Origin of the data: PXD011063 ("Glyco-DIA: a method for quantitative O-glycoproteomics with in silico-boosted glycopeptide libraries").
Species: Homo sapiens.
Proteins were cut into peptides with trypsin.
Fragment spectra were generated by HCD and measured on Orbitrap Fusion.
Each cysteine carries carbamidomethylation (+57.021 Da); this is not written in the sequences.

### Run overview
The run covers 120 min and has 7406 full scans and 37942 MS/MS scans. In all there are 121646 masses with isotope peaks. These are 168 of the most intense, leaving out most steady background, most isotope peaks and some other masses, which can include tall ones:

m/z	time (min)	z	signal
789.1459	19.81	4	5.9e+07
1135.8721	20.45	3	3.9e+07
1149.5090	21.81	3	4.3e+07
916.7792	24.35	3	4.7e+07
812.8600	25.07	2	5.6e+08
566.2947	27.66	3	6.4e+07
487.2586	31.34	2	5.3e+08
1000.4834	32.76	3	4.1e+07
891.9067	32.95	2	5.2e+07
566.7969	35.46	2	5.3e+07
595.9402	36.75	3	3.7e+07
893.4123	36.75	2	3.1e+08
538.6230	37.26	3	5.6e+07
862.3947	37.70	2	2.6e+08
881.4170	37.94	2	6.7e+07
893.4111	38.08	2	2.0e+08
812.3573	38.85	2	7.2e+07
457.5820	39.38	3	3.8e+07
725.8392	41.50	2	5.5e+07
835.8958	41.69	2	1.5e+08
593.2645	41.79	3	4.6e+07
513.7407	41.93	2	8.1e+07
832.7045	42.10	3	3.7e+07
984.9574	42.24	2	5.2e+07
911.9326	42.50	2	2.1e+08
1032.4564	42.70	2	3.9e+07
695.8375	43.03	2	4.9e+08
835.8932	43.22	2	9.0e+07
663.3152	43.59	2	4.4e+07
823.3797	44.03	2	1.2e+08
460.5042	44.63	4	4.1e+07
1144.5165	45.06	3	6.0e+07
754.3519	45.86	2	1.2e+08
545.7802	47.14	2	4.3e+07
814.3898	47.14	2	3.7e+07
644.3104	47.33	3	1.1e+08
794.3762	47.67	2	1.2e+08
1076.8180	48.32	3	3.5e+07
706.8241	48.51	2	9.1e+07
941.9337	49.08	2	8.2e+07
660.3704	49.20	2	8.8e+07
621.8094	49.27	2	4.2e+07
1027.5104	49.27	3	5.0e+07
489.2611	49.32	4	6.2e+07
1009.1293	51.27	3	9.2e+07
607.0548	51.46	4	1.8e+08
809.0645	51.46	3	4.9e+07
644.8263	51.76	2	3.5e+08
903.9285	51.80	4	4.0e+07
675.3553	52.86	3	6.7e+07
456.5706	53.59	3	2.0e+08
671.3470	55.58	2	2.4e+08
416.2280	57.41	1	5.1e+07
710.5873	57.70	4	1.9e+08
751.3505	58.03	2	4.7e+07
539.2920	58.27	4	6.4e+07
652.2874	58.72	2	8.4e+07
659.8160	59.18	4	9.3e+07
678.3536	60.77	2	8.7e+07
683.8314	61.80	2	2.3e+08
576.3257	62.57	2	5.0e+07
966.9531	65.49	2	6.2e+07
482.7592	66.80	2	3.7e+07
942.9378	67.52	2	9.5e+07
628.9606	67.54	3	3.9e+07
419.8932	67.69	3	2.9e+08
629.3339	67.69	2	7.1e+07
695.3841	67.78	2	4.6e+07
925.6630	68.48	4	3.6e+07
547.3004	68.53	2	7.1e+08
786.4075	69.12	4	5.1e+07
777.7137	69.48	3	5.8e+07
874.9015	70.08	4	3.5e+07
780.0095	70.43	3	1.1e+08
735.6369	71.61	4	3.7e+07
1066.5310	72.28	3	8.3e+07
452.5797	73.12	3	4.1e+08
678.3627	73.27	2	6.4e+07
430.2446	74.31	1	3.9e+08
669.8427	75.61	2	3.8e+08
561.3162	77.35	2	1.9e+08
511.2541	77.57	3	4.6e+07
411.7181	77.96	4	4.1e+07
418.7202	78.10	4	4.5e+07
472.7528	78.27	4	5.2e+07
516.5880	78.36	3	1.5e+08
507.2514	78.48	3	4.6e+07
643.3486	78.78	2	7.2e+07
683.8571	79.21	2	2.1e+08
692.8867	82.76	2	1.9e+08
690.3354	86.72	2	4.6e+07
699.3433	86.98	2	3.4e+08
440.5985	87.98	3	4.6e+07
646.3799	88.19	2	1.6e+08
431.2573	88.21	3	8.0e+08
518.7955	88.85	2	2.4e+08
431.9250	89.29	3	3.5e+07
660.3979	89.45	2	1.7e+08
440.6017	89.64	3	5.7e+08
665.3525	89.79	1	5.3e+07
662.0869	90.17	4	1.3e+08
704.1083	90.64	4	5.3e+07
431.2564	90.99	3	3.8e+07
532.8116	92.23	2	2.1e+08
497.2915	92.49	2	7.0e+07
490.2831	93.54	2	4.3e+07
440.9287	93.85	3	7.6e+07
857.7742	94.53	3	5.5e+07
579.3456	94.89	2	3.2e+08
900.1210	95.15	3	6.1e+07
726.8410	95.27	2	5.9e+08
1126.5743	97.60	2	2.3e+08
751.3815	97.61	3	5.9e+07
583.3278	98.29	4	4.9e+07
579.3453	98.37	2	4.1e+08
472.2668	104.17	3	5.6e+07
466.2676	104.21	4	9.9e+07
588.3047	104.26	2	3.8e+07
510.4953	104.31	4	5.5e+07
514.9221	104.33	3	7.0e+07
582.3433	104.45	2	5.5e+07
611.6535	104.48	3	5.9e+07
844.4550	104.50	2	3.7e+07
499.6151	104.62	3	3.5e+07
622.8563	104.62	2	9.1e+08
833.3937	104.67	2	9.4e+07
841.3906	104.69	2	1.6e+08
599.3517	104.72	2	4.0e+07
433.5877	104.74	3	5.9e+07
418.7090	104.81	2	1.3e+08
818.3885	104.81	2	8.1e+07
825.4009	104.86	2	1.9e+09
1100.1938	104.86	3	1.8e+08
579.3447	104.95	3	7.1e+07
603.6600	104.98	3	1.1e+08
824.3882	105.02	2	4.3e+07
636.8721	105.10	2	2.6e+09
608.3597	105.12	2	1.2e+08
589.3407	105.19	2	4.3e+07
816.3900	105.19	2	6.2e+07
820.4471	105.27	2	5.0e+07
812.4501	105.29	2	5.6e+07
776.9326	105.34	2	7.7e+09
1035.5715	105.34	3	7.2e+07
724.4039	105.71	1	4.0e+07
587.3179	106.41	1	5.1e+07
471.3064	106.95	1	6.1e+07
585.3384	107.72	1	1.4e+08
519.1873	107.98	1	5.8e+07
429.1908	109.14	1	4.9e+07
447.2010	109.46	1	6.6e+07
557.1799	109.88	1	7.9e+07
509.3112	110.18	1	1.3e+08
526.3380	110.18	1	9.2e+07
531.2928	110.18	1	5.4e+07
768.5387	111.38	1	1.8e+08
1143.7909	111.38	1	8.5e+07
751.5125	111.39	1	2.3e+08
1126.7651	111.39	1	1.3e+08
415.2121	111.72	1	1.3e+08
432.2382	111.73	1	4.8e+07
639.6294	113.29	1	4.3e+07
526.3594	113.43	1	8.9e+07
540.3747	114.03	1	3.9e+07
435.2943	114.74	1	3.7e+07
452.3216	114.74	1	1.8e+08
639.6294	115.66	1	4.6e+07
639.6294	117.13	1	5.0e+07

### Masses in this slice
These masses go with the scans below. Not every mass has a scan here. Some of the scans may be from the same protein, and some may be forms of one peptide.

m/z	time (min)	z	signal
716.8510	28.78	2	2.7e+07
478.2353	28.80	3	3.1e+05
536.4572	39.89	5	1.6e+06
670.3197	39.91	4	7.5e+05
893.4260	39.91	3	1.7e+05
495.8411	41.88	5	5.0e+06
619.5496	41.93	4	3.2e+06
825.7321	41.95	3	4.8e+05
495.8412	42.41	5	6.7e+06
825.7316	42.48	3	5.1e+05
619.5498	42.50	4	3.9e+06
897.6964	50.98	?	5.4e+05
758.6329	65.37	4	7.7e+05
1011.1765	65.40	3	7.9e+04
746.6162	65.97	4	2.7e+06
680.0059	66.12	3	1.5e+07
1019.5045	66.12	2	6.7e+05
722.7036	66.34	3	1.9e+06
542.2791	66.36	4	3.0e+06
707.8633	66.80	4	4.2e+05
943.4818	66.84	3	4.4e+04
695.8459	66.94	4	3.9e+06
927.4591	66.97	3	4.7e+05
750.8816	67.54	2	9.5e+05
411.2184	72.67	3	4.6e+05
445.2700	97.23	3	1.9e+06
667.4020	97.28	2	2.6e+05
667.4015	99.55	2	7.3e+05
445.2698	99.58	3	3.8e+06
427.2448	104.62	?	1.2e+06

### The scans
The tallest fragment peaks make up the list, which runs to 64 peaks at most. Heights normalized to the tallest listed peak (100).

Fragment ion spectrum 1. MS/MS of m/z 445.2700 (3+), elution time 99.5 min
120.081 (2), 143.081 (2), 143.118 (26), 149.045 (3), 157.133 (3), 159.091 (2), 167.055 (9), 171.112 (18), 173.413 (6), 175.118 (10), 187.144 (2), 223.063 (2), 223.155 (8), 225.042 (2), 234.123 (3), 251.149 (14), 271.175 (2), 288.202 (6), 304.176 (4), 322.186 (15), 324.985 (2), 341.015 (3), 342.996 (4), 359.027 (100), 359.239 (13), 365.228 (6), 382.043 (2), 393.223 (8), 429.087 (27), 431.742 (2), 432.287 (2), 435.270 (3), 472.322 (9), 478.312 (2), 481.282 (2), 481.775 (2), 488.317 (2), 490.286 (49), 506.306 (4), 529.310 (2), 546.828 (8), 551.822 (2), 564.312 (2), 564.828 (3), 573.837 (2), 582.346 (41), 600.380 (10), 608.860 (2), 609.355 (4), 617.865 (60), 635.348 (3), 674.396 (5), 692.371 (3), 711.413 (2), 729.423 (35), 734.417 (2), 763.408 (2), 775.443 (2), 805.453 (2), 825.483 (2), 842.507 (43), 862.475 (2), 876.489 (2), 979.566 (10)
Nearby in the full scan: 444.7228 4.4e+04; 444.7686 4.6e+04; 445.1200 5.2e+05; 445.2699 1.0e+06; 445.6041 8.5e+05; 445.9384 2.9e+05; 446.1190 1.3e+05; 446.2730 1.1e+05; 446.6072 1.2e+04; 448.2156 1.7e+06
Interpreted peaks:
y1 +R: 175.118
y2 +L: 288.202
y3 +A: 359.239
y4 +L: 472.322
y11^2: 617.865
b6: 692.371
b7 +A: 763.408
b8 +V: 862.475
b8^2: 431.742
y2-17: 271.175
y11-18^2: 608.860
y11-17^2: 609.355
Interpretation: VPETHKAVLALR (prob. 99%)
Source protein: Inactive tyrosine-protein kinase PEAK1 (PEAK1, Q9H792)

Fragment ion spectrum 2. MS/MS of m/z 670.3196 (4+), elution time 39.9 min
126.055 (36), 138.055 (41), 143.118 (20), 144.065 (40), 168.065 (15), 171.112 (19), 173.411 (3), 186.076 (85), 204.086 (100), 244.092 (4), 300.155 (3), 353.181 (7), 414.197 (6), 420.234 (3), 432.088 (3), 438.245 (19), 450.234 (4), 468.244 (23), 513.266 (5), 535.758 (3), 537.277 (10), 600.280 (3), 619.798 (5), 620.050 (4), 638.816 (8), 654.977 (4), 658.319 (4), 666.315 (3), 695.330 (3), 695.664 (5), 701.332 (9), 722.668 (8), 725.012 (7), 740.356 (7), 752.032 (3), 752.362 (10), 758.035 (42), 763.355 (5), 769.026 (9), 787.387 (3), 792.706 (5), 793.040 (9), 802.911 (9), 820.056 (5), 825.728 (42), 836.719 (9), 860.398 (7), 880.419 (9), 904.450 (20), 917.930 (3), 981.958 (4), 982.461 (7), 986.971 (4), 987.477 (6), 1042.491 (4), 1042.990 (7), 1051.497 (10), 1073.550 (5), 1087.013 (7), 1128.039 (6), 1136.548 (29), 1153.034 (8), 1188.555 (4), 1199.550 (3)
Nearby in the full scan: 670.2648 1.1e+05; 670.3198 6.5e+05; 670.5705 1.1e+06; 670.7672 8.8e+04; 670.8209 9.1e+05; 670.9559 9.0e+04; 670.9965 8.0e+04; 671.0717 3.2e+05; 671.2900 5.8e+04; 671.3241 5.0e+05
Interpreted peaks:
y4: 438.245
y10: 1073.550
y10^2: 537.277
y12^2 +EE: 666.315
y14^2 +KN: 787.387
y16^2 +AD: 880.419
y18^2 +NV: 986.971
y18^3: 658.319
y19^2 +E: 1051.497
y19^3: 701.332
y20^2 +A: 1087.013
y20^3: 725.012
b2 +VA: 171.112
b3 +E: 300.155
b4 +N: 414.197
b5 +V: 513.266
b10^2: 535.758
b11 +E: 1199.550
b11^2: 600.280
b17^2: 917.930
y4-18: 420.234
y19-18^2: 1042.491
y19-17^2: 1042.990
a2: 143.118
ox HexNAc fragment: 138.055
ox HexNAc fragment: 144.065
ox HexNAc-2H2O: 168.065
ox HexNAc-H2O: 186.076
ox HexNAc: 204.086
Y0^3: 758.035
Y1^3: 825.728
Y0^2: 1136.548
int EN: 244.092
y18^2 M+1: 987.477
Interpretation: VAENVADKNEEPSSNHIPHGK with O-linked sugar of composition HexNAc2 (+406.159 Da) (unlocalised) (prob. 90%)
Source protein: Protein GOLM2 (GOLM2, Q6P4E1)

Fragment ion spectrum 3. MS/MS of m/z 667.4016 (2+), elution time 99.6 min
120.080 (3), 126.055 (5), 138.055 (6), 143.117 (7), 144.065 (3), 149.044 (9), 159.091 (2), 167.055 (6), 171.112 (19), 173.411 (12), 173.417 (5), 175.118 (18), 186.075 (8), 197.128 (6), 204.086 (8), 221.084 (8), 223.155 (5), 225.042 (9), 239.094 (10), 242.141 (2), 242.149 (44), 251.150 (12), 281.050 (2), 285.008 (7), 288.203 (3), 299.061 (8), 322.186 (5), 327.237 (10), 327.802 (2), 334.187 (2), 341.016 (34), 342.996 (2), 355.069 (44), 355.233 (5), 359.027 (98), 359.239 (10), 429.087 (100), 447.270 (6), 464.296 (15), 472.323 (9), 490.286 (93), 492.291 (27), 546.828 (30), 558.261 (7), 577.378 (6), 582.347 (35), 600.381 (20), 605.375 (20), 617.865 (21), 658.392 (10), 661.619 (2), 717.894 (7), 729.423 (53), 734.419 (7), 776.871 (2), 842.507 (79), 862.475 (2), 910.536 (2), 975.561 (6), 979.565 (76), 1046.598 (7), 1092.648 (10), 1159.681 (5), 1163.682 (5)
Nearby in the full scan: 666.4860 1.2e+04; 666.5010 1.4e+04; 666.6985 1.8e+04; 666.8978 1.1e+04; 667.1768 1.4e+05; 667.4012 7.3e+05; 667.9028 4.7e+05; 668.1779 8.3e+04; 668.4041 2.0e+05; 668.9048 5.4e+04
The same neutral mass as scan 1, at another charge and at about the same time. Recurring here: that scan's b8, y1, y2, y3, y4 and y11^2.
Interpreted peaks:
y1 +R: 175.118
y2 +L: 288.203
y3 +A: 359.239
y4 +L: 472.323
y11^2: 617.865
b2 +VP: 197.128
b8: 862.475
b9 +L: 975.561
b10 +A: 1046.598
b11 +L: 1159.681
precursor-18^2: 658.392
Interpretation: VPETHKAVLALR (prob. 90%)
Source protein: Inactive tyrosine-protein kinase PEAK1 (PEAK1, Q9H792)

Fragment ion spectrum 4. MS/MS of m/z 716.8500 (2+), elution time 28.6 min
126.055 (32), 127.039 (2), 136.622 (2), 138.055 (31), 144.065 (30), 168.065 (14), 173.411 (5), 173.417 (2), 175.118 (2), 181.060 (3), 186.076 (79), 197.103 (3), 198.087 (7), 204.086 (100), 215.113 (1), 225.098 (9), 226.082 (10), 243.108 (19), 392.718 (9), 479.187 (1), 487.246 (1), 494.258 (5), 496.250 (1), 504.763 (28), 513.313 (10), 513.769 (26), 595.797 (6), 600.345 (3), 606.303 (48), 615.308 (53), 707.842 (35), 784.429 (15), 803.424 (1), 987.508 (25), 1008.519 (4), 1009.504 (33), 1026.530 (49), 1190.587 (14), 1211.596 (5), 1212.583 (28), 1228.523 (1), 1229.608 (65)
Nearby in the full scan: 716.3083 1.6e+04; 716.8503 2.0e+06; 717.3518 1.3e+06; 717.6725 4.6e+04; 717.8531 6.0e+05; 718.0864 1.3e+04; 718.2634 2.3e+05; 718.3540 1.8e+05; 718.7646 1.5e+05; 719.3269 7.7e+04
Interpreted peaks:
y1 +R: 175.118
y4 +PLQ: 513.313
y5 +S: 600.345
y7 +PS: 784.429
y7^2: 392.718
b2 +QN: 243.108
b2-18: 225.098
b2-17: 226.082
a2: 215.113
ox HexNAc fragment: 138.055
ox HexNAc fragment: 144.065
ox HexNAc-2H2O: 168.065
ox HexNAc-H2O: 186.076
ox HexNAc: 204.086
Y0^2: 513.769
Y1^2: 615.308
Y0: 1026.530
Y1: 1229.608
Interpretation: QNPSSPLQR with O-linked sugar of composition HexNAc2 (+406.159 Da) (unlocalised) (prob. 90%)
Source protein: Protein GOLM2 (GOLM2, Q6P4E1)

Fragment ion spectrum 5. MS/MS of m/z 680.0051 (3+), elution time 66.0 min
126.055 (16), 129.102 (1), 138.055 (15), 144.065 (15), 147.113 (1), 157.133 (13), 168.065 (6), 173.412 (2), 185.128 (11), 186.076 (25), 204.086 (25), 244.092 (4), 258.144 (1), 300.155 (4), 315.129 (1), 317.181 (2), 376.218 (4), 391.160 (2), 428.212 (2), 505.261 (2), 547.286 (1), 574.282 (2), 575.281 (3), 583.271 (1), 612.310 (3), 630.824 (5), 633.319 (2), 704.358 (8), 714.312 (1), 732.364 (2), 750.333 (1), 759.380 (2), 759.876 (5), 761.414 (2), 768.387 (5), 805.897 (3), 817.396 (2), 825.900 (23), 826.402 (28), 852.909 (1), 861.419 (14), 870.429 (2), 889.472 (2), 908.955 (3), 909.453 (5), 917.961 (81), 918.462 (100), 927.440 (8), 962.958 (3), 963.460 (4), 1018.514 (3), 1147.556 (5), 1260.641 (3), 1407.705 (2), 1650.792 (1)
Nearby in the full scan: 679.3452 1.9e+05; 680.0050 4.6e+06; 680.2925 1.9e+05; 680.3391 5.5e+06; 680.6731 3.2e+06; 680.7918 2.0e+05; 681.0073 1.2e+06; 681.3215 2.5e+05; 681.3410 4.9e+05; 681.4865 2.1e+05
Interpreted peaks:
y1 +K: 147.113
y3 +TQ: 376.218
y4 +E: 505.261
y5 +Q: 633.319
y6 +K: 761.414
y7 +Q: 889.472
y8 +E: 1018.514
y9 +E: 1147.556
y9^2: 574.282
y10 +L: 1260.641
y10^2: 630.824
y11 +F: 1407.705
y11^2: 704.358
y12^2 +Q: 768.387
y13 +D: 1650.792
y13^2: 825.900
y14^2 +A: 861.419
b2 +LA: 185.128
b3 +D: 300.155
b4 +Q: 428.212
b5 +F: 575.281
y1-18: 129.102
y2-17: 258.144
y12-18^2: 759.380
y12-17^2: 759.876
y14-17^2: 852.909
a2: 157.133
a5: 547.286
ox HexNAc fragment: 138.055
ox HexNAc fragment: 144.065
ox HexNAc-2H2O: 168.065
ox HexNAc-H2O: 186.076
ox HexNAc: 204.086
Y0^3: 612.310
Y0^2: 917.961
int DQ: 244.092
int ADQ: 315.129
int DQF: 391.160
y13^2 M+1: 826.402
Y0^2 M+1: 918.462
Interpretation: LADQFLEEQKQET(O-HexNAc1)QK (prob. 90%)
Source protein: Protein GOLM2 (GOLM2, Q6P4E1)

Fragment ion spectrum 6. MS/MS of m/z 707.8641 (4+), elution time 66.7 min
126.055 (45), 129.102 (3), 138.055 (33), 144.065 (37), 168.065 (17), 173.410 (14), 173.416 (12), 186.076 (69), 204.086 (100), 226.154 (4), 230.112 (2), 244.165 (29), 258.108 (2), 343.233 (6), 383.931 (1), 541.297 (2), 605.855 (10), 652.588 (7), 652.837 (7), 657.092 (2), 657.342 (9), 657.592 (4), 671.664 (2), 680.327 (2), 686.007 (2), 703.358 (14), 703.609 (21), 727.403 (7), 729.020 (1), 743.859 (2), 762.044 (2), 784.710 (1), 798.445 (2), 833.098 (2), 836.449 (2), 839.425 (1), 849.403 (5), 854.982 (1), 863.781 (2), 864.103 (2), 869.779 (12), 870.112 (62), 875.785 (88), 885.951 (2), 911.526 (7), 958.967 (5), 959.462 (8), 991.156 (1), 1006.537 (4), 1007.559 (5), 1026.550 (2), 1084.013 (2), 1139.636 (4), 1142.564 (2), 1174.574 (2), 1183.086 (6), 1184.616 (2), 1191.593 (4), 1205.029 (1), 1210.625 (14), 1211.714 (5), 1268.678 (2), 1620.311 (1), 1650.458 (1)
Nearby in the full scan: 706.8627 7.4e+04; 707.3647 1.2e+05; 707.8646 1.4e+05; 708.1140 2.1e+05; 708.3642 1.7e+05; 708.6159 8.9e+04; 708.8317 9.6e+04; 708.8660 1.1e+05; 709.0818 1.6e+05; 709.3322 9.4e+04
Interpreted peaks:
y2 +PK: 244.165
y3 +V: 343.233
y7: 798.445
y8 +I: 911.526
y9 +D: 1026.550
y10 +L: 1139.636
y11 +E: 1268.678
y13^2 +GK: 727.403
y21^2: 1184.616
y22^3 +E: 833.098
b2 +QE: 258.108
b13^2: 743.859
b18^3: 686.007
b21^2 +QVV: 1191.593
y1-18: 129.102
y2-18: 226.154
b7-17: 839.425
b15-17^2: 849.403
b19-17^2: 1084.013
b21-17^2: 1183.086
a2: 230.112
ox HexNAc fragment: 138.055
ox HexNAc fragment: 144.065
ox HexNAc-2H2O: 168.065
ox HexNAc-H2O: 186.076
ox HexNAc: 204.086
Y0^4: 657.092
Y0^3: 875.785
Interpretation: QETQKIQSNDGKELDINNQVVPK with O-linked sugar of composition HexNAc1 (+203.079 Da) (unlocalised) (prob. 90%)
Source protein: Protein GOLM2 (GOLM2, Q6P4E1)

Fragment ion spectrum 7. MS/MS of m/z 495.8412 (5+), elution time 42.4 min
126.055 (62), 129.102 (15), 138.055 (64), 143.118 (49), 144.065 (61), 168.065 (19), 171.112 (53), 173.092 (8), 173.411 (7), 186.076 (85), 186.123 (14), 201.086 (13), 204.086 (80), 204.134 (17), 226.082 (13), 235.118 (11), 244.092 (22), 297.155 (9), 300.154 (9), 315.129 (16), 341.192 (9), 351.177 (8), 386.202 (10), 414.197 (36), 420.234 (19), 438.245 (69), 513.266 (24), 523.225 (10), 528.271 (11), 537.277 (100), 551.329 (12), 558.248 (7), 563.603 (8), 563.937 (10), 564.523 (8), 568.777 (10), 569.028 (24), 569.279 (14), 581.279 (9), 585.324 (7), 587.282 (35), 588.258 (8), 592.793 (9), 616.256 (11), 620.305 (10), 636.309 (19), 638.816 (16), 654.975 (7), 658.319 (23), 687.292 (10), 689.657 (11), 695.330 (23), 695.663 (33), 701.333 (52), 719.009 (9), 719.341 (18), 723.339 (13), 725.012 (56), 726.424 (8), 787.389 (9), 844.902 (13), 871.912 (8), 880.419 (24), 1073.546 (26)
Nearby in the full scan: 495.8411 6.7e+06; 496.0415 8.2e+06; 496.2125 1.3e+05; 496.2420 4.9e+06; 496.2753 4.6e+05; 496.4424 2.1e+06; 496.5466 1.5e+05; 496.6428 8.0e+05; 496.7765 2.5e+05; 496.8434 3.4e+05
Interpreted peaks:
y2 +GK: 204.134
y3 +H: 341.192
y4 +P: 438.245
y5 +I: 551.329
y10: 1073.546
y10^2: 537.277
y13^2 +NEE: 723.339
y14^2 +K: 787.389
y15^2 +D: 844.902
y15^3: 563.603
y16^2 +A: 880.419
y16^3: 587.282
y17^3 +V: 620.305
y18^3 +N: 658.319
y19^3 +E: 701.333
y20^3 +A: 725.012
b2 +VA: 171.112
b3 +E: 300.154
b4 +N: 414.197
b5 +V: 513.266
y1-18: 129.102
y2-18: 186.123
y4-18: 420.234
y10-18^2: 528.271
y11-18^2: 592.793
y16-17^2: 871.912
a2: 143.118
a4: 386.202
ox HexNAc fragment: 138.055
ox HexNAc fragment: 144.065
ox HexNAc-2H2O: 168.065
ox HexNAc-H2O: 186.076
ox HexNAc: 204.086
Y0^4: 568.777
int AE-28: 173.092
int AE: 201.086
int EN-18: 226.082
int PH: 235.118
int EN: 244.092
int AEN: 315.129
int PSSNH: 523.225
int PSSNHI: 636.309
y15^3 M+1: 563.937
Y0^4 M+1: 569.028
Y0^4 M+2: 569.279
Interpretation: VAENVADKNEEPSSNHIPHGK and O-linked sugar of composition HexNAc1 (+203.079 Da), position not fixed by the fragments (prob. 90%)
Source protein: Protein GOLM2 (GOLM2, Q6P4E1)

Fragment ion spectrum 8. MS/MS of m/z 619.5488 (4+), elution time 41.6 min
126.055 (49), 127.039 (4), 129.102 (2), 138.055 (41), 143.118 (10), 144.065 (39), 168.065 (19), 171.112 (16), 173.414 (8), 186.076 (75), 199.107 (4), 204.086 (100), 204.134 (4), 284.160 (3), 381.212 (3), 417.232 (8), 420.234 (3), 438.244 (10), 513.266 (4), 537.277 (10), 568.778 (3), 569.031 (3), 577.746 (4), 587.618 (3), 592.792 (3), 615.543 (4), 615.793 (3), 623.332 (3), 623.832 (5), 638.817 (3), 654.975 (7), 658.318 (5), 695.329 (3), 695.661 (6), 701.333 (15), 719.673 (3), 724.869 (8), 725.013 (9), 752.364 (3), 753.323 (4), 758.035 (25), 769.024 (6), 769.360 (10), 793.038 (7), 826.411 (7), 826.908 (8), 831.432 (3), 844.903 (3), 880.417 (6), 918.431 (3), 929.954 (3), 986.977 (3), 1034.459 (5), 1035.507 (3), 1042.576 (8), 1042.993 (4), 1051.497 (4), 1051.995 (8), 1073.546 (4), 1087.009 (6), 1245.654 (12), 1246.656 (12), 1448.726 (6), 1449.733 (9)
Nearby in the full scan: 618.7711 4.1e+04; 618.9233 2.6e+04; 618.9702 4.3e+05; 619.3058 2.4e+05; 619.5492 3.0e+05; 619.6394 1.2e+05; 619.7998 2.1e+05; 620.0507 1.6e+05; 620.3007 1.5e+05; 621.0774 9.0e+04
Interpreted peaks:
y2 +GK: 204.134
y4 +PH: 438.244
y10: 1073.546
y10^2: 537.277
y15^2: 844.903
y16^2 +A: 880.417
y17^2 +V: 929.954
y18^2 +N: 986.977
y18^3: 658.318
y19^2 +E: 1051.497
y19^3: 701.333
y20^2 +A: 1087.009
y20^3: 725.013
b2 +VA: 171.112
b5 +ENV: 513.266
y1-18: 129.102
y4-18: 420.234
y11-18^2: 592.792
a2: 143.118
ox HexNAc fragment: 138.055
ox HexNAc fragment: 144.065
ox HexNAc-2H2O: 168.065
ox HexNAc-H2O: 186.076
ox HexNAc: 204.086
Y0^4: 568.778
Y0^3: 758.035
Y0^4 M+1: 569.031
y19^2 M+1: 1051.995
Interpretation: VAENVADKNEEPSSNHIPHGK and O-linked sugar of composition HexNAc1 (+203.079 Da), position not fixed by the fragments (prob. 90%)
Source protein: Protein GOLM2 (GOLM2, Q6P4E1)

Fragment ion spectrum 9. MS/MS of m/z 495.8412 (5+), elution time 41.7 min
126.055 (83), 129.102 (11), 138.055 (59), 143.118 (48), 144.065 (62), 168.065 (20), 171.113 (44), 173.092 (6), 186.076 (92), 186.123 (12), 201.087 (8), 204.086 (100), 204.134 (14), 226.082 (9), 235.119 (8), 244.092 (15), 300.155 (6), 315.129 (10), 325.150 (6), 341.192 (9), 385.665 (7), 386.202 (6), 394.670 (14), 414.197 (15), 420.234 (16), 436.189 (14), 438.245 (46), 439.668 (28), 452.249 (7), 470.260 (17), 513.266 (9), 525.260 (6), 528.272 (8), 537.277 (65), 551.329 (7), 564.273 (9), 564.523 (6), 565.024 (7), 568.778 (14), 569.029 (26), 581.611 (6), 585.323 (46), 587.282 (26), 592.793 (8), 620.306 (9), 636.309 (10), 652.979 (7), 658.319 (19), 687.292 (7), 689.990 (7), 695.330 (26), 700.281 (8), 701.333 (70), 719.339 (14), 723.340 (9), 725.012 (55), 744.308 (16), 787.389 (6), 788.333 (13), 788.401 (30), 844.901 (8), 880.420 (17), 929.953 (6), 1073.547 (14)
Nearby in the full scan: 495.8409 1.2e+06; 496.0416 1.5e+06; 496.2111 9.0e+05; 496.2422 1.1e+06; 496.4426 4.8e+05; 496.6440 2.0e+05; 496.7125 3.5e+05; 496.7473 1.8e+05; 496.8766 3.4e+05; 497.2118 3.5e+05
Interpreted peaks:
y2 +GK: 204.134
y3 +H: 341.192
y4 +P: 438.245
y5 +I: 551.329
y10: 1073.547
y10^2: 537.277
y13^2 +NEE: 723.340
y14^2 +K: 787.389
y14^3: 525.260
y15^2 +D: 844.901
y16^2 +A: 880.420
y16^3: 587.282
y17^2 +V: 929.953
y17^3: 620.306
y18^3 +N: 658.319
y19^3 +E: 701.333
y20^3 +A: 725.012
b2 +VA: 171.113
b3 +E: 300.155
b4 +N: 414.197
b5 +V: 513.266
y1-18: 129.102
y2-18: 186.123
y4-18: 420.234
y10-18^2: 528.272
y11-18^2: 592.793
a2: 143.118
a4: 386.202
ox HexNAc fragment: 138.055
ox HexNAc fragment: 144.065
ox HexNAc-2H2O: 168.065
ox HexNAc-H2O: 186.076
ox HexNAc: 204.086
Y0^4: 568.778
int AE-28: 173.092
int AE: 201.087
int EN-18: 226.082
int PH: 235.119
int EN: 244.092
int AEN: 315.129
int PSSNHI: 636.309
Y0^4 M+1: 569.029
Interpretation: VAENVADKNEEPSSNHIPHGK, carrying O-linked sugar of composition HexNAc1 (+203.079 Da) at an undetermined site (prob. 90%)
Source protein: Protein GOLM2 (GOLM2, Q6P4E1)

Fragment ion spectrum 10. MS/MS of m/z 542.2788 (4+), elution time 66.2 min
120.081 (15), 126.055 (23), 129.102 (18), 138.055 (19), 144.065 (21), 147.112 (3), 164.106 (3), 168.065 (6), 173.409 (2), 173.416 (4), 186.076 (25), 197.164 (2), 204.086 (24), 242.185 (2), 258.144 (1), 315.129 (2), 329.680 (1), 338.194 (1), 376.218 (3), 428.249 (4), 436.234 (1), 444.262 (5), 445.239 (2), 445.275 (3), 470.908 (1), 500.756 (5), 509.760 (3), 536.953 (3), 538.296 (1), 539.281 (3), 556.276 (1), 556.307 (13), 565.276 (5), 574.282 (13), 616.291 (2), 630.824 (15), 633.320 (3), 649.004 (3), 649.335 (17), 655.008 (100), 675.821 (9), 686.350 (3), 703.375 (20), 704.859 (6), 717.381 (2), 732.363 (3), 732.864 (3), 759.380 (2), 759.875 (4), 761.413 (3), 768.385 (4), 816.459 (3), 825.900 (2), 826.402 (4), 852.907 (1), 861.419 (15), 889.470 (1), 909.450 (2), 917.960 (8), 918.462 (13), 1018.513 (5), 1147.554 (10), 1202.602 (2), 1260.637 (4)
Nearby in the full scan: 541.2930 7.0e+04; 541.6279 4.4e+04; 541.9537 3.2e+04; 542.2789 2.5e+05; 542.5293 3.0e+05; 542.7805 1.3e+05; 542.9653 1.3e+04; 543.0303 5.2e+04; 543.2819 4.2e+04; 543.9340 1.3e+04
Interpreted peaks:
y1 +K: 147.112
y3 +TQ: 376.218
y5 +QE: 633.320
y6 +K: 761.413
y7 +Q: 889.470
y7^2: 445.239
y8 +E: 1018.513
y8^2: 509.760
y9 +E: 1147.554
y9^2: 574.282
y10 +L: 1260.637
y10^2: 630.824
y12^2 +QF: 768.385
y13^2 +D: 825.900
y14^2 +A: 861.419
y15^2 +L: 917.960
b2 +KL: 242.185
b4 +AD: 428.249
b5 +Q: 556.307
b6 +F: 703.375
b7 +L: 816.459
b10 +EEQ: 1202.602
y1-18: 129.102
y2-17: 258.144
y5-17: 616.291
y7-18^2: 436.234
y8-18^2: 500.756
y9-18^2: 565.276
y12-18^2: 759.380
y12-17^2: 759.875
y14-17^2: 852.907
y15-17^2: 909.450
b5-18: 538.296
b5-17: 539.281
b6-17: 686.350
ox HexNAc fragment: 138.055
ox HexNAc fragment: 144.065
ox HexNAc-2H2O: 168.065
ox HexNAc-H2O: 186.076
ox HexNAc: 204.086
Y0^3: 655.008
int ADQ: 315.129
immonium F: 120.081
y13^2 M+1: 826.402
y15^2 M+1: 918.462
Interpretation: KLADQFLEEQKQET(O-HexNAc1)QK (prob. 90%)
Source protein: Protein GOLM2 (GOLM2, Q6P4E1)

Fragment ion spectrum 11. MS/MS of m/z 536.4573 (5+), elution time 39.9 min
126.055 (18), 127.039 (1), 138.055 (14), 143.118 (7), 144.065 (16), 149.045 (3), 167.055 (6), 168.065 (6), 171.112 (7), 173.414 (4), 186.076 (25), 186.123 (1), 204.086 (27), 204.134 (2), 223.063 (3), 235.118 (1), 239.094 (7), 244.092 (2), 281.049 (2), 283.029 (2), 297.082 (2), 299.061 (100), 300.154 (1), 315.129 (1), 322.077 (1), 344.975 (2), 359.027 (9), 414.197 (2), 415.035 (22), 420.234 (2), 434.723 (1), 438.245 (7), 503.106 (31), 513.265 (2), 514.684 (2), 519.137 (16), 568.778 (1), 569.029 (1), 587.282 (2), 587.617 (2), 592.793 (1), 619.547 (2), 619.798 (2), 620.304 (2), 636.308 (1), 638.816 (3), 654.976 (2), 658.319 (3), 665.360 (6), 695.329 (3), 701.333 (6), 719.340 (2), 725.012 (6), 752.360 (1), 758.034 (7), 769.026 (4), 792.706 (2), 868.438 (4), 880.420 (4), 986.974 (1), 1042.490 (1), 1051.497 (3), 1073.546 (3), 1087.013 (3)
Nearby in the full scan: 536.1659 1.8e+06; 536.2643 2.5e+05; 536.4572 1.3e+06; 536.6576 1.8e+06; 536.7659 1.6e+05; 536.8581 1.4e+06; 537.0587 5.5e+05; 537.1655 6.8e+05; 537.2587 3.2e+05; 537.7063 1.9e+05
Interpreted peaks:
y2 +GK: 204.134
y4 +PH: 438.245
y10: 1073.546
y16^2: 880.420
y16^3: 587.282
y17^3 +V: 620.304
y18^2 +N: 986.974
y18^3: 658.319
y19^2 +E: 1051.497
y19^3: 701.333
y20^2 +A: 1087.013
y20^3: 725.012
b2 +VA: 171.112
b3 +E: 300.154
b4 +N: 414.197
b5 +V: 513.265
y2-18: 186.123
y4-18: 420.234
y11-18^2: 592.793
y19-18^2: 1042.490
a2: 143.118
ox HexNAc fragment: 138.055
ox HexNAc fragment: 144.065
ox HexNAc-2H2O: 168.065
ox HexNAc-H2O: 186.076
ox HexNAc: 204.086
Y0^4: 568.778
Y1^4: 619.547
Y0^3: 758.034
int AEN: 315.129
int PSSNHI: 636.308
Y0^4 M+1: 569.029
y16^3 M+1: 587.617
Y1^4 M+1: 619.798
Interpretation: VAENVADKNEEPSSNHIPHGK with O-linked sugar of composition HexNAc2 (+406.159 Da) (unlocalised) (prob. 90%)
Source protein: Protein GOLM2 (GOLM2, Q6P4E1)

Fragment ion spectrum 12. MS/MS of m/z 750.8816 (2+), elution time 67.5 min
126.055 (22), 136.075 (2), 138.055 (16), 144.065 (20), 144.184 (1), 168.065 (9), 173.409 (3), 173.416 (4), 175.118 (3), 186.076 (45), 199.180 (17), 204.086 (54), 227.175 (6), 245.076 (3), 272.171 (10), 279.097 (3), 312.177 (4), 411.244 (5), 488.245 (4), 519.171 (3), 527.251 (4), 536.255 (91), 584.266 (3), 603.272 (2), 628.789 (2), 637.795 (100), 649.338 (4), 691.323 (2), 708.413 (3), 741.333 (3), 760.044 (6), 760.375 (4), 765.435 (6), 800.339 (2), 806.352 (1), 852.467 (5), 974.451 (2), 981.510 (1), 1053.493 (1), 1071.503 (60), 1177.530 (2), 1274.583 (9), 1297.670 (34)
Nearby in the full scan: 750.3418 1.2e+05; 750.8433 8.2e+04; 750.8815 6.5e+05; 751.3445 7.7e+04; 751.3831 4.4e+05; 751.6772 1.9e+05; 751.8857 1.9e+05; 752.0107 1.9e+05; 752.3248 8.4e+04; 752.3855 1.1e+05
Interpreted peaks:
y1 +R: 175.118
y2 +P: 272.171
y4 +SE: 488.245
y5 +D: 603.272
y9: 974.451
y10 +P: 1071.503
y10^2: 536.255
b2 +LI: 227.175
y10-18: 1053.493
y10-18^2: 527.251
a2: 199.180
ox HexNAc fragment: 138.055
ox HexNAc fragment: 144.065
ox HexNAc-2H2O: 168.065
ox HexNAc-H2O: 186.076
ox HexNAc: 204.086
Y0^2: 649.338
Y0: 1297.670
int PGSNLD: 584.266
Interpretation: LIPGSNLDSEPR and O-linked sugar of composition HexNAc1 (+203.079 Da), position not fixed by the fragments (prob. 90%)
Source protein: Protein GOLM2 (GOLM2, Q6P4E1)

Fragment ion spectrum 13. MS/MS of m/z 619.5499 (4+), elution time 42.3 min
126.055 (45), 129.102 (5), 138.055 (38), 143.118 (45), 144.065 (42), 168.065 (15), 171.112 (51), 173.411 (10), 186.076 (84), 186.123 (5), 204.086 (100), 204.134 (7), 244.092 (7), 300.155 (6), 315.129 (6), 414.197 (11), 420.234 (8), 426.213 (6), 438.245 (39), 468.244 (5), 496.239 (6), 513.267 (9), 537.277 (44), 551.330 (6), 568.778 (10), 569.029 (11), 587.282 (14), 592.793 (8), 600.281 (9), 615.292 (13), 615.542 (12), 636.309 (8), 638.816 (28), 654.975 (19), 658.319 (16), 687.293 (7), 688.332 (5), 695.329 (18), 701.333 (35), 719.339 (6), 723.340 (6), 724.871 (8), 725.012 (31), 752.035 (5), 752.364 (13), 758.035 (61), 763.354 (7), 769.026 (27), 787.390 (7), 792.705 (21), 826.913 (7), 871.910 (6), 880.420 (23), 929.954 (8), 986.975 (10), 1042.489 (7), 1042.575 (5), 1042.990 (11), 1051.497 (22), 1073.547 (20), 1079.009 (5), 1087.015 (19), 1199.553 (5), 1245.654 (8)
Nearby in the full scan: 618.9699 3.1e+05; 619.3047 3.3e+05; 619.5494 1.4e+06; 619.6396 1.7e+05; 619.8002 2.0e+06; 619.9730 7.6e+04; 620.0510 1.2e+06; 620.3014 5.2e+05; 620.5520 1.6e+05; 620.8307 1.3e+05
Interpreted peaks:
y2 +GK: 204.134
y4 +PH: 438.245
y5 +I: 551.330
y10: 1073.547
y10^2: 537.277
y13^2 +NEE: 723.340
y14^2 +K: 787.390
y16^2 +AD: 880.420
y16^3: 587.282
y17^2 +V: 929.954
y18^2 +N: 986.975
y18^3: 658.319
y19^2 +E: 1051.497
y19^3: 701.333
y20^2 +A: 1087.015
y20^3: 725.012
b2 +VA: 171.112
b3 +E: 300.155
b4 +N: 414.197
b5 +V: 513.267
b11: 1199.553
b11^2: 600.281
y1-18: 129.102
y2-18: 186.123
y4-18: 420.234
y11-18^2: 592.793
y16-17^2: 871.910
y19-18^2: 1042.489
y19-17^2: 1042.990
b5-17: 496.239
a2: 143.118
ox HexNAc fragment: 138.055
ox HexNAc fragment: 144.065
ox HexNAc-2H2O: 168.065
ox HexNAc-H2O: 186.076
ox HexNAc: 204.086
Y0^4: 568.778
Y0^3: 758.035
int EN: 244.092
int AEN: 315.129
int PSSNHI: 636.309
Y0^4 M+1: 569.029
Interpretation: VAENVADKNEEPSSNHIPHGK with O-linked sugar of composition HexNAc1 (+203.079 Da); the site is not settled (prob. 90%)
Source protein: Protein GOLM2 (GOLM2, Q6P4E1)

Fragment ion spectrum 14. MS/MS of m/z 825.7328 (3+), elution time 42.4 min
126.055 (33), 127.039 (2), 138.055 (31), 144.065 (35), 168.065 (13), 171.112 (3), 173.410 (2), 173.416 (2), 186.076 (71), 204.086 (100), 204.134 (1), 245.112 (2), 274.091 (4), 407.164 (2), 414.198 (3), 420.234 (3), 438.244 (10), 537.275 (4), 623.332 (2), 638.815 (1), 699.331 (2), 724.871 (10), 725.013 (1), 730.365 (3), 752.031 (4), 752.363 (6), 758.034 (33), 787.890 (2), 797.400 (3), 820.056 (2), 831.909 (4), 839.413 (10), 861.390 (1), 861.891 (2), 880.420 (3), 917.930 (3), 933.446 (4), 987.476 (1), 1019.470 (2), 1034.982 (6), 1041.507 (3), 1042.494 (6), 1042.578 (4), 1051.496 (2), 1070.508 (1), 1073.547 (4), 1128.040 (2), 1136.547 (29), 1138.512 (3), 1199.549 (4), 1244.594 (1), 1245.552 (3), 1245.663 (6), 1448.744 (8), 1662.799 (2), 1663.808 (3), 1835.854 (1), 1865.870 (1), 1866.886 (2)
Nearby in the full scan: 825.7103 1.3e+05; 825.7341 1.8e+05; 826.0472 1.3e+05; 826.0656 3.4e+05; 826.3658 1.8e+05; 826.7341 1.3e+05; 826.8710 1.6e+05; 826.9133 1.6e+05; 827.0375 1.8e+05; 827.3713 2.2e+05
Interpreted peaks:
y2 +GK: 204.134
y4 +PH: 438.244
y10: 1073.547
y10^2: 537.275
y16^2: 880.420
y19^2 +ENV: 1051.496
y20^3 +A: 725.013
b2 +VA: 171.112
b4 +EN: 414.198
b7 +VAD: 699.331
b10 +KNE: 1070.508
b11 +E: 1199.549
b16^2: 861.390
b17^2 +I: 917.930
b19^2 +PH: 1034.982
y4-18: 420.234
y19-18^2: 1042.494
ox HexNAc fragment: 138.055
ox HexNAc fragment: 144.065
ox HexNAc-2H2O: 168.065
ox HexNAc-H2O: 186.076
ox HexNAc: 204.086
Y0^3: 758.034
Y0^2: 1136.547
b16^2 M+1: 861.891
Interpretation: VAENVADKNEEPSSNHIPHGK with O-linked sugar of composition HexNAc1 (+203.079 Da); the site is not settled (prob. 90%)
Source protein: Protein GOLM2 (GOLM2, Q6P4E1)

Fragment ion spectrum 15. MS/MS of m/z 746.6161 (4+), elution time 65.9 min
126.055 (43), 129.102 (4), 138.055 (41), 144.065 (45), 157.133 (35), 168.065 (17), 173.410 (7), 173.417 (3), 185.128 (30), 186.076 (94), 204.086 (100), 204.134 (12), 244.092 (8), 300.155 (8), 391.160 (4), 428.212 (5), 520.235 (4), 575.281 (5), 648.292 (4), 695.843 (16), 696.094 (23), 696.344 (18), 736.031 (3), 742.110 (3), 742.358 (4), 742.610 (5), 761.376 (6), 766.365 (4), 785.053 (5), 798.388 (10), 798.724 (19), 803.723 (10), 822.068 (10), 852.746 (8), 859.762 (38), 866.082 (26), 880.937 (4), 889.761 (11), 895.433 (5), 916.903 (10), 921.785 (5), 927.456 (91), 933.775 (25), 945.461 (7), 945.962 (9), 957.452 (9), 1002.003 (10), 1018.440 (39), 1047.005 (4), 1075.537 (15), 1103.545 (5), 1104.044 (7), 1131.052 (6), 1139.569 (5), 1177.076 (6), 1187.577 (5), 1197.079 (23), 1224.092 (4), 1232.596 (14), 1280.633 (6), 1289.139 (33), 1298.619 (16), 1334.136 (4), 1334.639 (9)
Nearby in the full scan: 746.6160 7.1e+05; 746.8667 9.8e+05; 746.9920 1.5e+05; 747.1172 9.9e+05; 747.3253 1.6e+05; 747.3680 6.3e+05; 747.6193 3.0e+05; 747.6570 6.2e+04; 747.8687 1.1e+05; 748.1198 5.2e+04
Interpreted peaks:
y2 +GK: 204.134
y5 +SND: 520.235
y6 +Q: 648.292
y7 +I: 761.376
y15^2: 880.937
y16^2 +E: 945.461
y17^2 +L: 1002.003
y18^2 +F: 1075.537
y19^2 +Q: 1139.569
y20^2 +D: 1197.079
y20^3: 798.388
y21^2 +A: 1232.596
y21^3: 822.068
b2 +LA: 185.128
b3 +D: 300.155
b4 +Q: 428.212
b5 +F: 575.281
b20^2: 1187.577
y1-18: 129.102
y19-17^2: 1131.052
y21-17^2: 1224.092
a2: 157.133
ox HexNAc fragment: 138.055
ox HexNAc fragment: 144.065
ox HexNAc-2H2O: 168.065
ox HexNAc-H2O: 186.076
ox HexNAc: 204.086
Y1^4: 695.843
Y0^3: 859.762
Y1^3: 927.456
Y0^2: 1289.139
int DQ: 244.092
int DQF: 391.160
Y1^4 M+1: 696.094
Y1^4 M+2: 696.344
y20^3 M+1: 798.724
y16^2 M+1: 945.962
Interpretation: LADQFLEEQKQETQKIQSNDGK, carrying O-linked sugar of composition HexNAc2 (+406.159 Da) at an undetermined site (prob. 90%)
Source protein: Protein GOLM2 (GOLM2, Q6P4E1)

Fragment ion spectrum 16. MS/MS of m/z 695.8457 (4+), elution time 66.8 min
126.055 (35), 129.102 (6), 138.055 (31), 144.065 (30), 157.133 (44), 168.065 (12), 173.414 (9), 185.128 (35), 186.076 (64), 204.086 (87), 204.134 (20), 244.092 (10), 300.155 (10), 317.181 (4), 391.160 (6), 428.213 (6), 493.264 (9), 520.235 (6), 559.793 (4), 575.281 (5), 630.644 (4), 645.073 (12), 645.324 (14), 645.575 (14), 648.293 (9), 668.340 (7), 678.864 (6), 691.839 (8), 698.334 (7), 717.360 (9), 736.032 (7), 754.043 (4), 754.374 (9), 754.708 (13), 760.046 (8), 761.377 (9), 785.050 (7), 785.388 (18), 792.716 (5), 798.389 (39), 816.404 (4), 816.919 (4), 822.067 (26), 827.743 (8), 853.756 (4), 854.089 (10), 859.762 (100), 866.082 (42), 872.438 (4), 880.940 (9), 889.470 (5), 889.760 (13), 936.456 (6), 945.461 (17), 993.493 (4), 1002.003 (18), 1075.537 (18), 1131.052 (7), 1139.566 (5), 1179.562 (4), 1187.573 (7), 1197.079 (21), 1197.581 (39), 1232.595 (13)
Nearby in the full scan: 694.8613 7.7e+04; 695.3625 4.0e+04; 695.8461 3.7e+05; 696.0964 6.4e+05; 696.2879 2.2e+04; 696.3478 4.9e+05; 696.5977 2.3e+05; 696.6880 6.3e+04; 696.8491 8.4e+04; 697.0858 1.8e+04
Interpreted peaks:
y2 +GK: 204.134
y5 +SND: 520.235
y6 +Q: 648.293
y7 +I: 761.377
y8 +K: 889.470
y10^2 +TQ: 559.793
y15^2: 880.940
y16^2 +E: 945.461
y16^3: 630.644
y17^2 +L: 1002.003
y17^3: 668.340
y18^2 +F: 1075.537
y18^3: 717.360
y19^2 +Q: 1139.566
y19^3: 760.046
y20^2 +D: 1197.079
y20^3: 798.389
y21^2 +A: 1232.595
y21^3: 822.067
b2 +LA: 185.128
b3 +D: 300.155
b4 +Q: 428.213
b5 +F: 575.281
b20^2: 1187.573
y1-18: 129.102
y8-17: 872.438
y16-18^2: 936.456
y17-17^2: 993.493
y19-17^2: 1131.052
a2: 157.133
ox HexNAc fragment: 138.055
ox HexNAc fragment: 144.065
ox HexNAc-2H2O: 168.065
ox HexNAc-H2O: 186.076
ox HexNAc: 204.086
Y0^4: 645.073
Y0^3: 859.762
int DQ: 244.092
int DQF: 391.160
Y0^4 M+1: 645.324
Y0^4 M+2: 645.575
y20^2 M+1: 1197.581
Interpretation: LADQFLEEQKQETQKIQSNDGK and O-linked sugar of composition HexNAc1 (+203.079 Da), position not fixed by the fragments (prob. 90%)
Source protein: Protein GOLM2 (GOLM2, Q6P4E1)

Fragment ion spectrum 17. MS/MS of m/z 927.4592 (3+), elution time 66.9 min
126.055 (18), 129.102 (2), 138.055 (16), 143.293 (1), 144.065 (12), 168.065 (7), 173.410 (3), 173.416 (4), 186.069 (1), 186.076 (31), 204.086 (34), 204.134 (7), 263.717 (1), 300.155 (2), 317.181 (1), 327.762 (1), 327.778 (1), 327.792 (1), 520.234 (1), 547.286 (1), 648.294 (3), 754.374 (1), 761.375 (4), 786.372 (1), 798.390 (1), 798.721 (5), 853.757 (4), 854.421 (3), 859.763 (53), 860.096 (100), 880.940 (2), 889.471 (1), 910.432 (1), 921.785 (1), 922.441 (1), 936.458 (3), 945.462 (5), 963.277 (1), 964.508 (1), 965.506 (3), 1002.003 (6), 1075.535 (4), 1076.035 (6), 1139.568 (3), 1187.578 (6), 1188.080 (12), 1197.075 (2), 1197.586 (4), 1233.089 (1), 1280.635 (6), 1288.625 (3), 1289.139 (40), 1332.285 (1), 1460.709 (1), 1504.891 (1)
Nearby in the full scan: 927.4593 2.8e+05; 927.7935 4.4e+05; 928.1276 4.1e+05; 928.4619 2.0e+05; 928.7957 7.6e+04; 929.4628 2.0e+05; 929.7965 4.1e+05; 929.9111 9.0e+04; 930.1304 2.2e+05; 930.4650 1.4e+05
Interpreted peaks:
y2 +GK: 204.134
y5 +SND: 520.234
y6 +Q: 648.294
y7 +I: 761.375
y8 +K: 889.471
y15^2: 880.940
y16^2 +E: 945.462
y17^2 +L: 1002.003
y18^2 +F: 1075.535
y19^2 +Q: 1139.568
y20^2 +D: 1197.075
y20^3: 798.390
b3 +LAD: 300.155
b16^2: 965.506
b20^2: 1187.578
y1-18: 129.102
y16-18^2: 936.458
y20-18^2: 1188.080
ox HexNAc fragment: 138.055
ox HexNAc fragment: 144.065
ox HexNAc-2H2O: 168.065
ox HexNAc-H2O: 186.076
ox HexNAc: 204.086
Y0^3: 859.763
Y0^2: 1289.139
Y0^3 M+1: 860.096
y18^2 M+1: 1076.035
y20^2 M+1: 1197.586
Interpretation: LADQFLEEQKQETQKIQSNDGK with O-linked sugar of composition HexNAc1 (+203.079 Da) (unlocalised) (prob. 90%)
Source protein: Protein GOLM2 (GOLM2, Q6P4E1)

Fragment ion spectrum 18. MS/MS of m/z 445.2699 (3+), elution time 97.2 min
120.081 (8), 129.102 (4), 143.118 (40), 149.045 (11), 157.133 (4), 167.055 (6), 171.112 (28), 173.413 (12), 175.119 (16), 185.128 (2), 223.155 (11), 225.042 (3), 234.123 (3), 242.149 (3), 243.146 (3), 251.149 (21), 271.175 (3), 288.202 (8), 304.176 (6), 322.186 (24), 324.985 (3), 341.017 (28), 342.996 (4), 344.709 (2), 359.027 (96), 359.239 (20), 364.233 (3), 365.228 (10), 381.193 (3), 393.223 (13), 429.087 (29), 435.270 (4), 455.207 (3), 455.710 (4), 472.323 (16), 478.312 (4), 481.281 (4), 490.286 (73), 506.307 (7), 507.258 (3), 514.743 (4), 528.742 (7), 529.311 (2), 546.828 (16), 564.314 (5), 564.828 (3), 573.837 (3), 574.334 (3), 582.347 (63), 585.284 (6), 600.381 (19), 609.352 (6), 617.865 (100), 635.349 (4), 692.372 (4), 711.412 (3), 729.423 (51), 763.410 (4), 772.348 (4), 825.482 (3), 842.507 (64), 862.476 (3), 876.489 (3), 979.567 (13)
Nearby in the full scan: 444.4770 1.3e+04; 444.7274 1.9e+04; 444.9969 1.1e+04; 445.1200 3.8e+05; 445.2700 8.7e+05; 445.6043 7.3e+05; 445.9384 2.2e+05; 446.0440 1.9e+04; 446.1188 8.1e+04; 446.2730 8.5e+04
Same precursor as scan 1, but 2 min earlier. Shared peaks include scan 1's b6, b7, b8, y1, y2, y3, y4 and y11^2.
Interpreted peaks:
y1 +R: 175.119
y2 +L: 288.202
y3 +A: 359.239
y4 +L: 472.323
y11^2: 617.865
b6: 692.372
b7 +A: 763.410
b8 +V: 862.476
y2-17: 271.175
y11-17^2: 609.352
Interpretation: VPETHKAVLALR (prob. 99%)
Source protein: Inactive tyrosine-protein kinase PEAK1 (PEAK1, Q9H792)

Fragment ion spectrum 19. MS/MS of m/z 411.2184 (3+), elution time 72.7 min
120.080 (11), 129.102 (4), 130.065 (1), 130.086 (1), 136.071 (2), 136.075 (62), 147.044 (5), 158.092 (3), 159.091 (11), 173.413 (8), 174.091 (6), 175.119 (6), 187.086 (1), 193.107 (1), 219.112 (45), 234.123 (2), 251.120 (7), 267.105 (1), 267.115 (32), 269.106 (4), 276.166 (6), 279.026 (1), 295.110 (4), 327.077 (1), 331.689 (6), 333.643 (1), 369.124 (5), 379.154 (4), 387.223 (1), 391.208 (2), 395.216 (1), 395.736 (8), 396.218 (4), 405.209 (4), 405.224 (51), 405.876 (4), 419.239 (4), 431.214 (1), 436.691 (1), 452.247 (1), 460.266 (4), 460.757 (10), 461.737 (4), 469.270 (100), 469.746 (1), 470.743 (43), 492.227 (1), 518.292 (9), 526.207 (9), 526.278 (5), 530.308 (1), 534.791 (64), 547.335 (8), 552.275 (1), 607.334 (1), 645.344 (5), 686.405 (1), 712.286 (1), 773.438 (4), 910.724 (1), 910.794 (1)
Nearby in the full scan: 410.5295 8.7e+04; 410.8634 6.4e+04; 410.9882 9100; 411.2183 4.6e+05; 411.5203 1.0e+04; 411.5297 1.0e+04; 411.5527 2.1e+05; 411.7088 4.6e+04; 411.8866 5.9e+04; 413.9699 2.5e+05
Interpreted peaks:
y4: 547.335
y6^2 +SR: 395.736
y7^2 +F: 469.270
y8^2 +M: 534.791
b2 +YM: 295.110
y1-18: 129.102
y1-17: 130.086
y4-17: 530.308
y5-17: 686.405
y6-17: 773.438
y6-17^2: 387.223
y7-18^2: 460.266
y7-17^2: 460.757
y8-17^2: 526.278
a2: 267.115
int FSR: 391.208
immonium F: 120.080
immonium Y: 136.075
Interpretation: YMFSRPFRK (prob. 85%)
Source protein: Large ribosomal subunit protein eL21 (RPL21, P46778)

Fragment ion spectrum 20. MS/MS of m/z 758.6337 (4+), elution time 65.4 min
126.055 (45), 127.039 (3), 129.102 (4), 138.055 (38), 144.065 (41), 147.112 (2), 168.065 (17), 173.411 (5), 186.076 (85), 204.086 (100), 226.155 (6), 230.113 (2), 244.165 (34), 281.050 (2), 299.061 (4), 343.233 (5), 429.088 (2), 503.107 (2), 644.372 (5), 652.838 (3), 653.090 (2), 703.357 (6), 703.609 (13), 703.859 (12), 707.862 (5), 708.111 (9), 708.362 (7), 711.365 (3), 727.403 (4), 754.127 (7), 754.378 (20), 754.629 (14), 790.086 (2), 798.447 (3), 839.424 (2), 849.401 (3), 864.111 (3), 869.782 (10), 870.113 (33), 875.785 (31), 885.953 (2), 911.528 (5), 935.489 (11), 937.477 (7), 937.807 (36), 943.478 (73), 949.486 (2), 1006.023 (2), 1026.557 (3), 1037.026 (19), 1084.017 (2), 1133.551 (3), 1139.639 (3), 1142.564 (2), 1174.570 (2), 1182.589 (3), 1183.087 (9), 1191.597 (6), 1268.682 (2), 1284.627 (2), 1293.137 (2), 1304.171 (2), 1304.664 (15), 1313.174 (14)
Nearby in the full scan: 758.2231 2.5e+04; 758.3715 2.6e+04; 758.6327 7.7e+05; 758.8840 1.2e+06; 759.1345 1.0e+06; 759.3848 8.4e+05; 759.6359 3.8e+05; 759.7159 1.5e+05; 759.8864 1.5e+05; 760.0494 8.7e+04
Interpreted peaks:
y1 +K: 147.112
y2 +P: 244.165
y3 +V: 343.233
y7: 798.447
y8 +I: 911.528
y9 +D: 1026.557
y10 +L: 1139.639
y11 +E: 1268.682
y13^2 +GK: 727.403
y17^2: 949.486
y18^2 +I: 1006.023
y21^3 +TQK: 790.086
b8: 943.478
b21^2: 1191.597
y1-18: 129.102
y2-18: 226.155
b6-17: 711.365
b7-17: 839.424
b15-17^2: 849.401
b19-17^2: 1084.017
b20-17^2: 1133.551
b21-18^2: 1182.589
b21-17^2: 1183.087
a2: 230.113
ox HexNAc fragment: 138.055
ox HexNAc fragment: 144.065
ox HexNAc-2H2O: 168.065
ox HexNAc-H2O: 186.076
ox HexNAc: 204.086
Y1^4: 707.862
Y0^3: 875.785
Y0^2: 1313.174
Y1^4 M+1: 708.111
Y1^4 M+2: 708.362
Interpretation: QETQKIQSNDGKELDINNQVVPK and O-linked sugar of composition HexNAc2 (+406.159 Da), position not fixed by the fragments (prob. 90%)
Source protein: Protein GOLM2 (GOLM2, Q6P4E1)

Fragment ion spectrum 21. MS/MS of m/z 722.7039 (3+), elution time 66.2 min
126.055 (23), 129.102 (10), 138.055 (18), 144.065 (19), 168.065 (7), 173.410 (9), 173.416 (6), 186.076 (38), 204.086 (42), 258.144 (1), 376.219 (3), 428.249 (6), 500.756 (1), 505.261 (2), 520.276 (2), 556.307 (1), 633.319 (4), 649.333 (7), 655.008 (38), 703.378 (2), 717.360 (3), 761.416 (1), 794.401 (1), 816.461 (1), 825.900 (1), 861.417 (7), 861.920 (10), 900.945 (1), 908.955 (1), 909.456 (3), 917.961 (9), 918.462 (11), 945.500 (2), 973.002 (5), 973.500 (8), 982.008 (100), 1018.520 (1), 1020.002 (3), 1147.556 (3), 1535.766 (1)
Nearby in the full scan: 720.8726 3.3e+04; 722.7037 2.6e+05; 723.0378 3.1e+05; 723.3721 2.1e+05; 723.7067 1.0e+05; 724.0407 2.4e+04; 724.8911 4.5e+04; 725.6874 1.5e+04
Interpreted peaks:
y3 +TQK: 376.219
y4 +E: 505.261
y5 +Q: 633.319
y6 +K: 761.416
y8 +EQ: 1018.520
y9 +E: 1147.556
y12 +QFL: 1535.766
y13^2 +D: 825.900
y14^2 +A: 861.417
y15^2 +L: 917.961
b4: 428.249
b5 +Q: 556.307
b6 +F: 703.378
b7 +L: 816.461
b8 +E: 945.500
b13^2: 794.401
b15^2 +TQ: 908.955
y1-18: 129.102
y2-17: 258.144
y8-18^2: 500.756
ox HexNAc fragment: 138.055
ox HexNAc fragment: 144.065
ox HexNAc-2H2O: 168.065
ox HexNAc-H2O: 186.076
ox HexNAc: 204.086
Y0^3: 655.008
Y0^2: 982.008
y14^2 M+1: 861.920
y15^2 M+1: 918.462
Interpretation: KLADQFLEEQKQET(O-HexNAc1)QK (prob. 90%)
Source protein: Protein GOLM2 (GOLM2, Q6P4E1)

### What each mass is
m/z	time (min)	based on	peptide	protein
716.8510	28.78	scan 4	QNPSSPLQR + O-linked sugar of composition HexNAc2 (+406.159 Da) (site open)	GOLM2
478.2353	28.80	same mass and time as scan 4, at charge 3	QNPSSPLQR with O-linked sugar of composition HexNAc2 (+406.159 Da); the site is not settled	GOLM2
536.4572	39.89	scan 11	VAENVADKNEEPSSNHIPHGK + O-linked sugar of composition HexNAc2 (+406.159 Da) (site open)	GOLM2
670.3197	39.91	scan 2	VAENVADKNEEPSSNHIPHGK plus O-linked sugar of composition HexNAc2 (+406.159 Da), site not determined	GOLM2
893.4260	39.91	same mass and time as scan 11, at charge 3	VAENVADKNEEPSSNHIPHGK plus O-linked sugar of composition HexNAc2 (+406.159 Da), site not determined	GOLM2
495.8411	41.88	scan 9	VAENVADKNEEPSSNHIPHGK with O-linked sugar of composition HexNAc1 (+203.079 Da); the site is not settled	GOLM2
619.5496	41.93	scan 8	VAENVADKNEEPSSNHIPHGK + O-linked sugar of composition HexNAc1 (+203.079 Da) (site open)	GOLM2
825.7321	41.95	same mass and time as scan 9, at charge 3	VAENVADKNEEPSSNHIPHGK with O-linked sugar of composition HexNAc1 (+203.079 Da); the site is not settled	GOLM2
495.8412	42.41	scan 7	VAENVADKNEEPSSNHIPHGK + O-linked sugar of composition HexNAc1 (+203.079 Da) (site open)	GOLM2
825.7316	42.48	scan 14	VAENVADKNEEPSSNHIPHGK, carrying O-linked sugar of composition HexNAc1 (+203.079 Da) at an undetermined site	GOLM2
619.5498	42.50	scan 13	VAENVADKNEEPSSNHIPHGK, carrying O-linked sugar of composition HexNAc1 (+203.079 Da) at an undetermined site	GOLM2
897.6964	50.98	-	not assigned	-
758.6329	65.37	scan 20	QETQKIQSNDGKELDINNQVVPK with O-linked sugar of composition HexNAc2 (+406.159 Da); the site is not settled	GOLM2
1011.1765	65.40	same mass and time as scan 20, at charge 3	QETQKIQSNDGKELDINNQVVPK with O-linked sugar of composition HexNAc2 (+406.159 Da) (unlocalised)	GOLM2
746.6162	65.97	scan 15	LADQFLEEQKQETQKIQSNDGK + O-linked sugar of composition HexNAc2 (+406.159 Da) (site open)	GOLM2
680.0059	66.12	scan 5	LADQFLEEQKQET(O-HexNAc1)QK	GOLM2
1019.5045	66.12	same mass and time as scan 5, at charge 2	LADQFLEEQKQET(O-HexNAc1)QK	GOLM2
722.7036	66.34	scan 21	KLADQFLEEQKQET(O-HexNAc1)QK	GOLM2
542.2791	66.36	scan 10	KLADQFLEEQKQET(O-HexNAc1)QK	GOLM2
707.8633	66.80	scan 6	QETQKIQSNDGKELDINNQVVPK with O-linked sugar of composition HexNAc1 (+203.079 Da) (unlocalised)	GOLM2
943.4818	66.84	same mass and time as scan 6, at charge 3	QETQKIQSNDGKELDINNQVVPK, carrying O-linked sugar of composition HexNAc1 (+203.079 Da) at an undetermined site	GOLM2
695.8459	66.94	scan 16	LADQFLEEQKQETQKIQSNDGK with O-linked sugar of composition HexNAc1 (+203.079 Da) (unlocalised)	GOLM2
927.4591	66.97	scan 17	LADQFLEEQKQETQKIQSNDGK with O-linked sugar of composition HexNAc1 (+203.079 Da) (unlocalised)	GOLM2
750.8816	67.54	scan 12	LIPGSNLDSEPR plus O-linked sugar of composition HexNAc1 (+203.079 Da), site not determined	GOLM2
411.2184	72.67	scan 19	YMFSRPFRK	RPL21
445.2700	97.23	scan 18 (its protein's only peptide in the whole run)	VPETHKAVLALR	PEAK1 (rests on one peptide)
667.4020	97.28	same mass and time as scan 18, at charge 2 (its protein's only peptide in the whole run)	VPETHKAVLALR	PEAK1 (rests on one peptide)
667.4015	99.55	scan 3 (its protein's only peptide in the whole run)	VPETHKAVLALR	PEAK1 (rests on one peptide)
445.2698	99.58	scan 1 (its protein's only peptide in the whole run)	VPETHKAVLALR	PEAK1 (rests on one peptide)
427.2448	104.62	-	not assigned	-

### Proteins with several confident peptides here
- Scans 2, 4, 5, 6, 7, 8, 9, 10, 11, 12, 13, 14, 15, 16, 17, 20 and 21: 7 peptides of Protein GOLM2 (GOLM2, Q6P4E1). These scans cover residues 182-215, 220-240 and 315-335 of its 436 residues.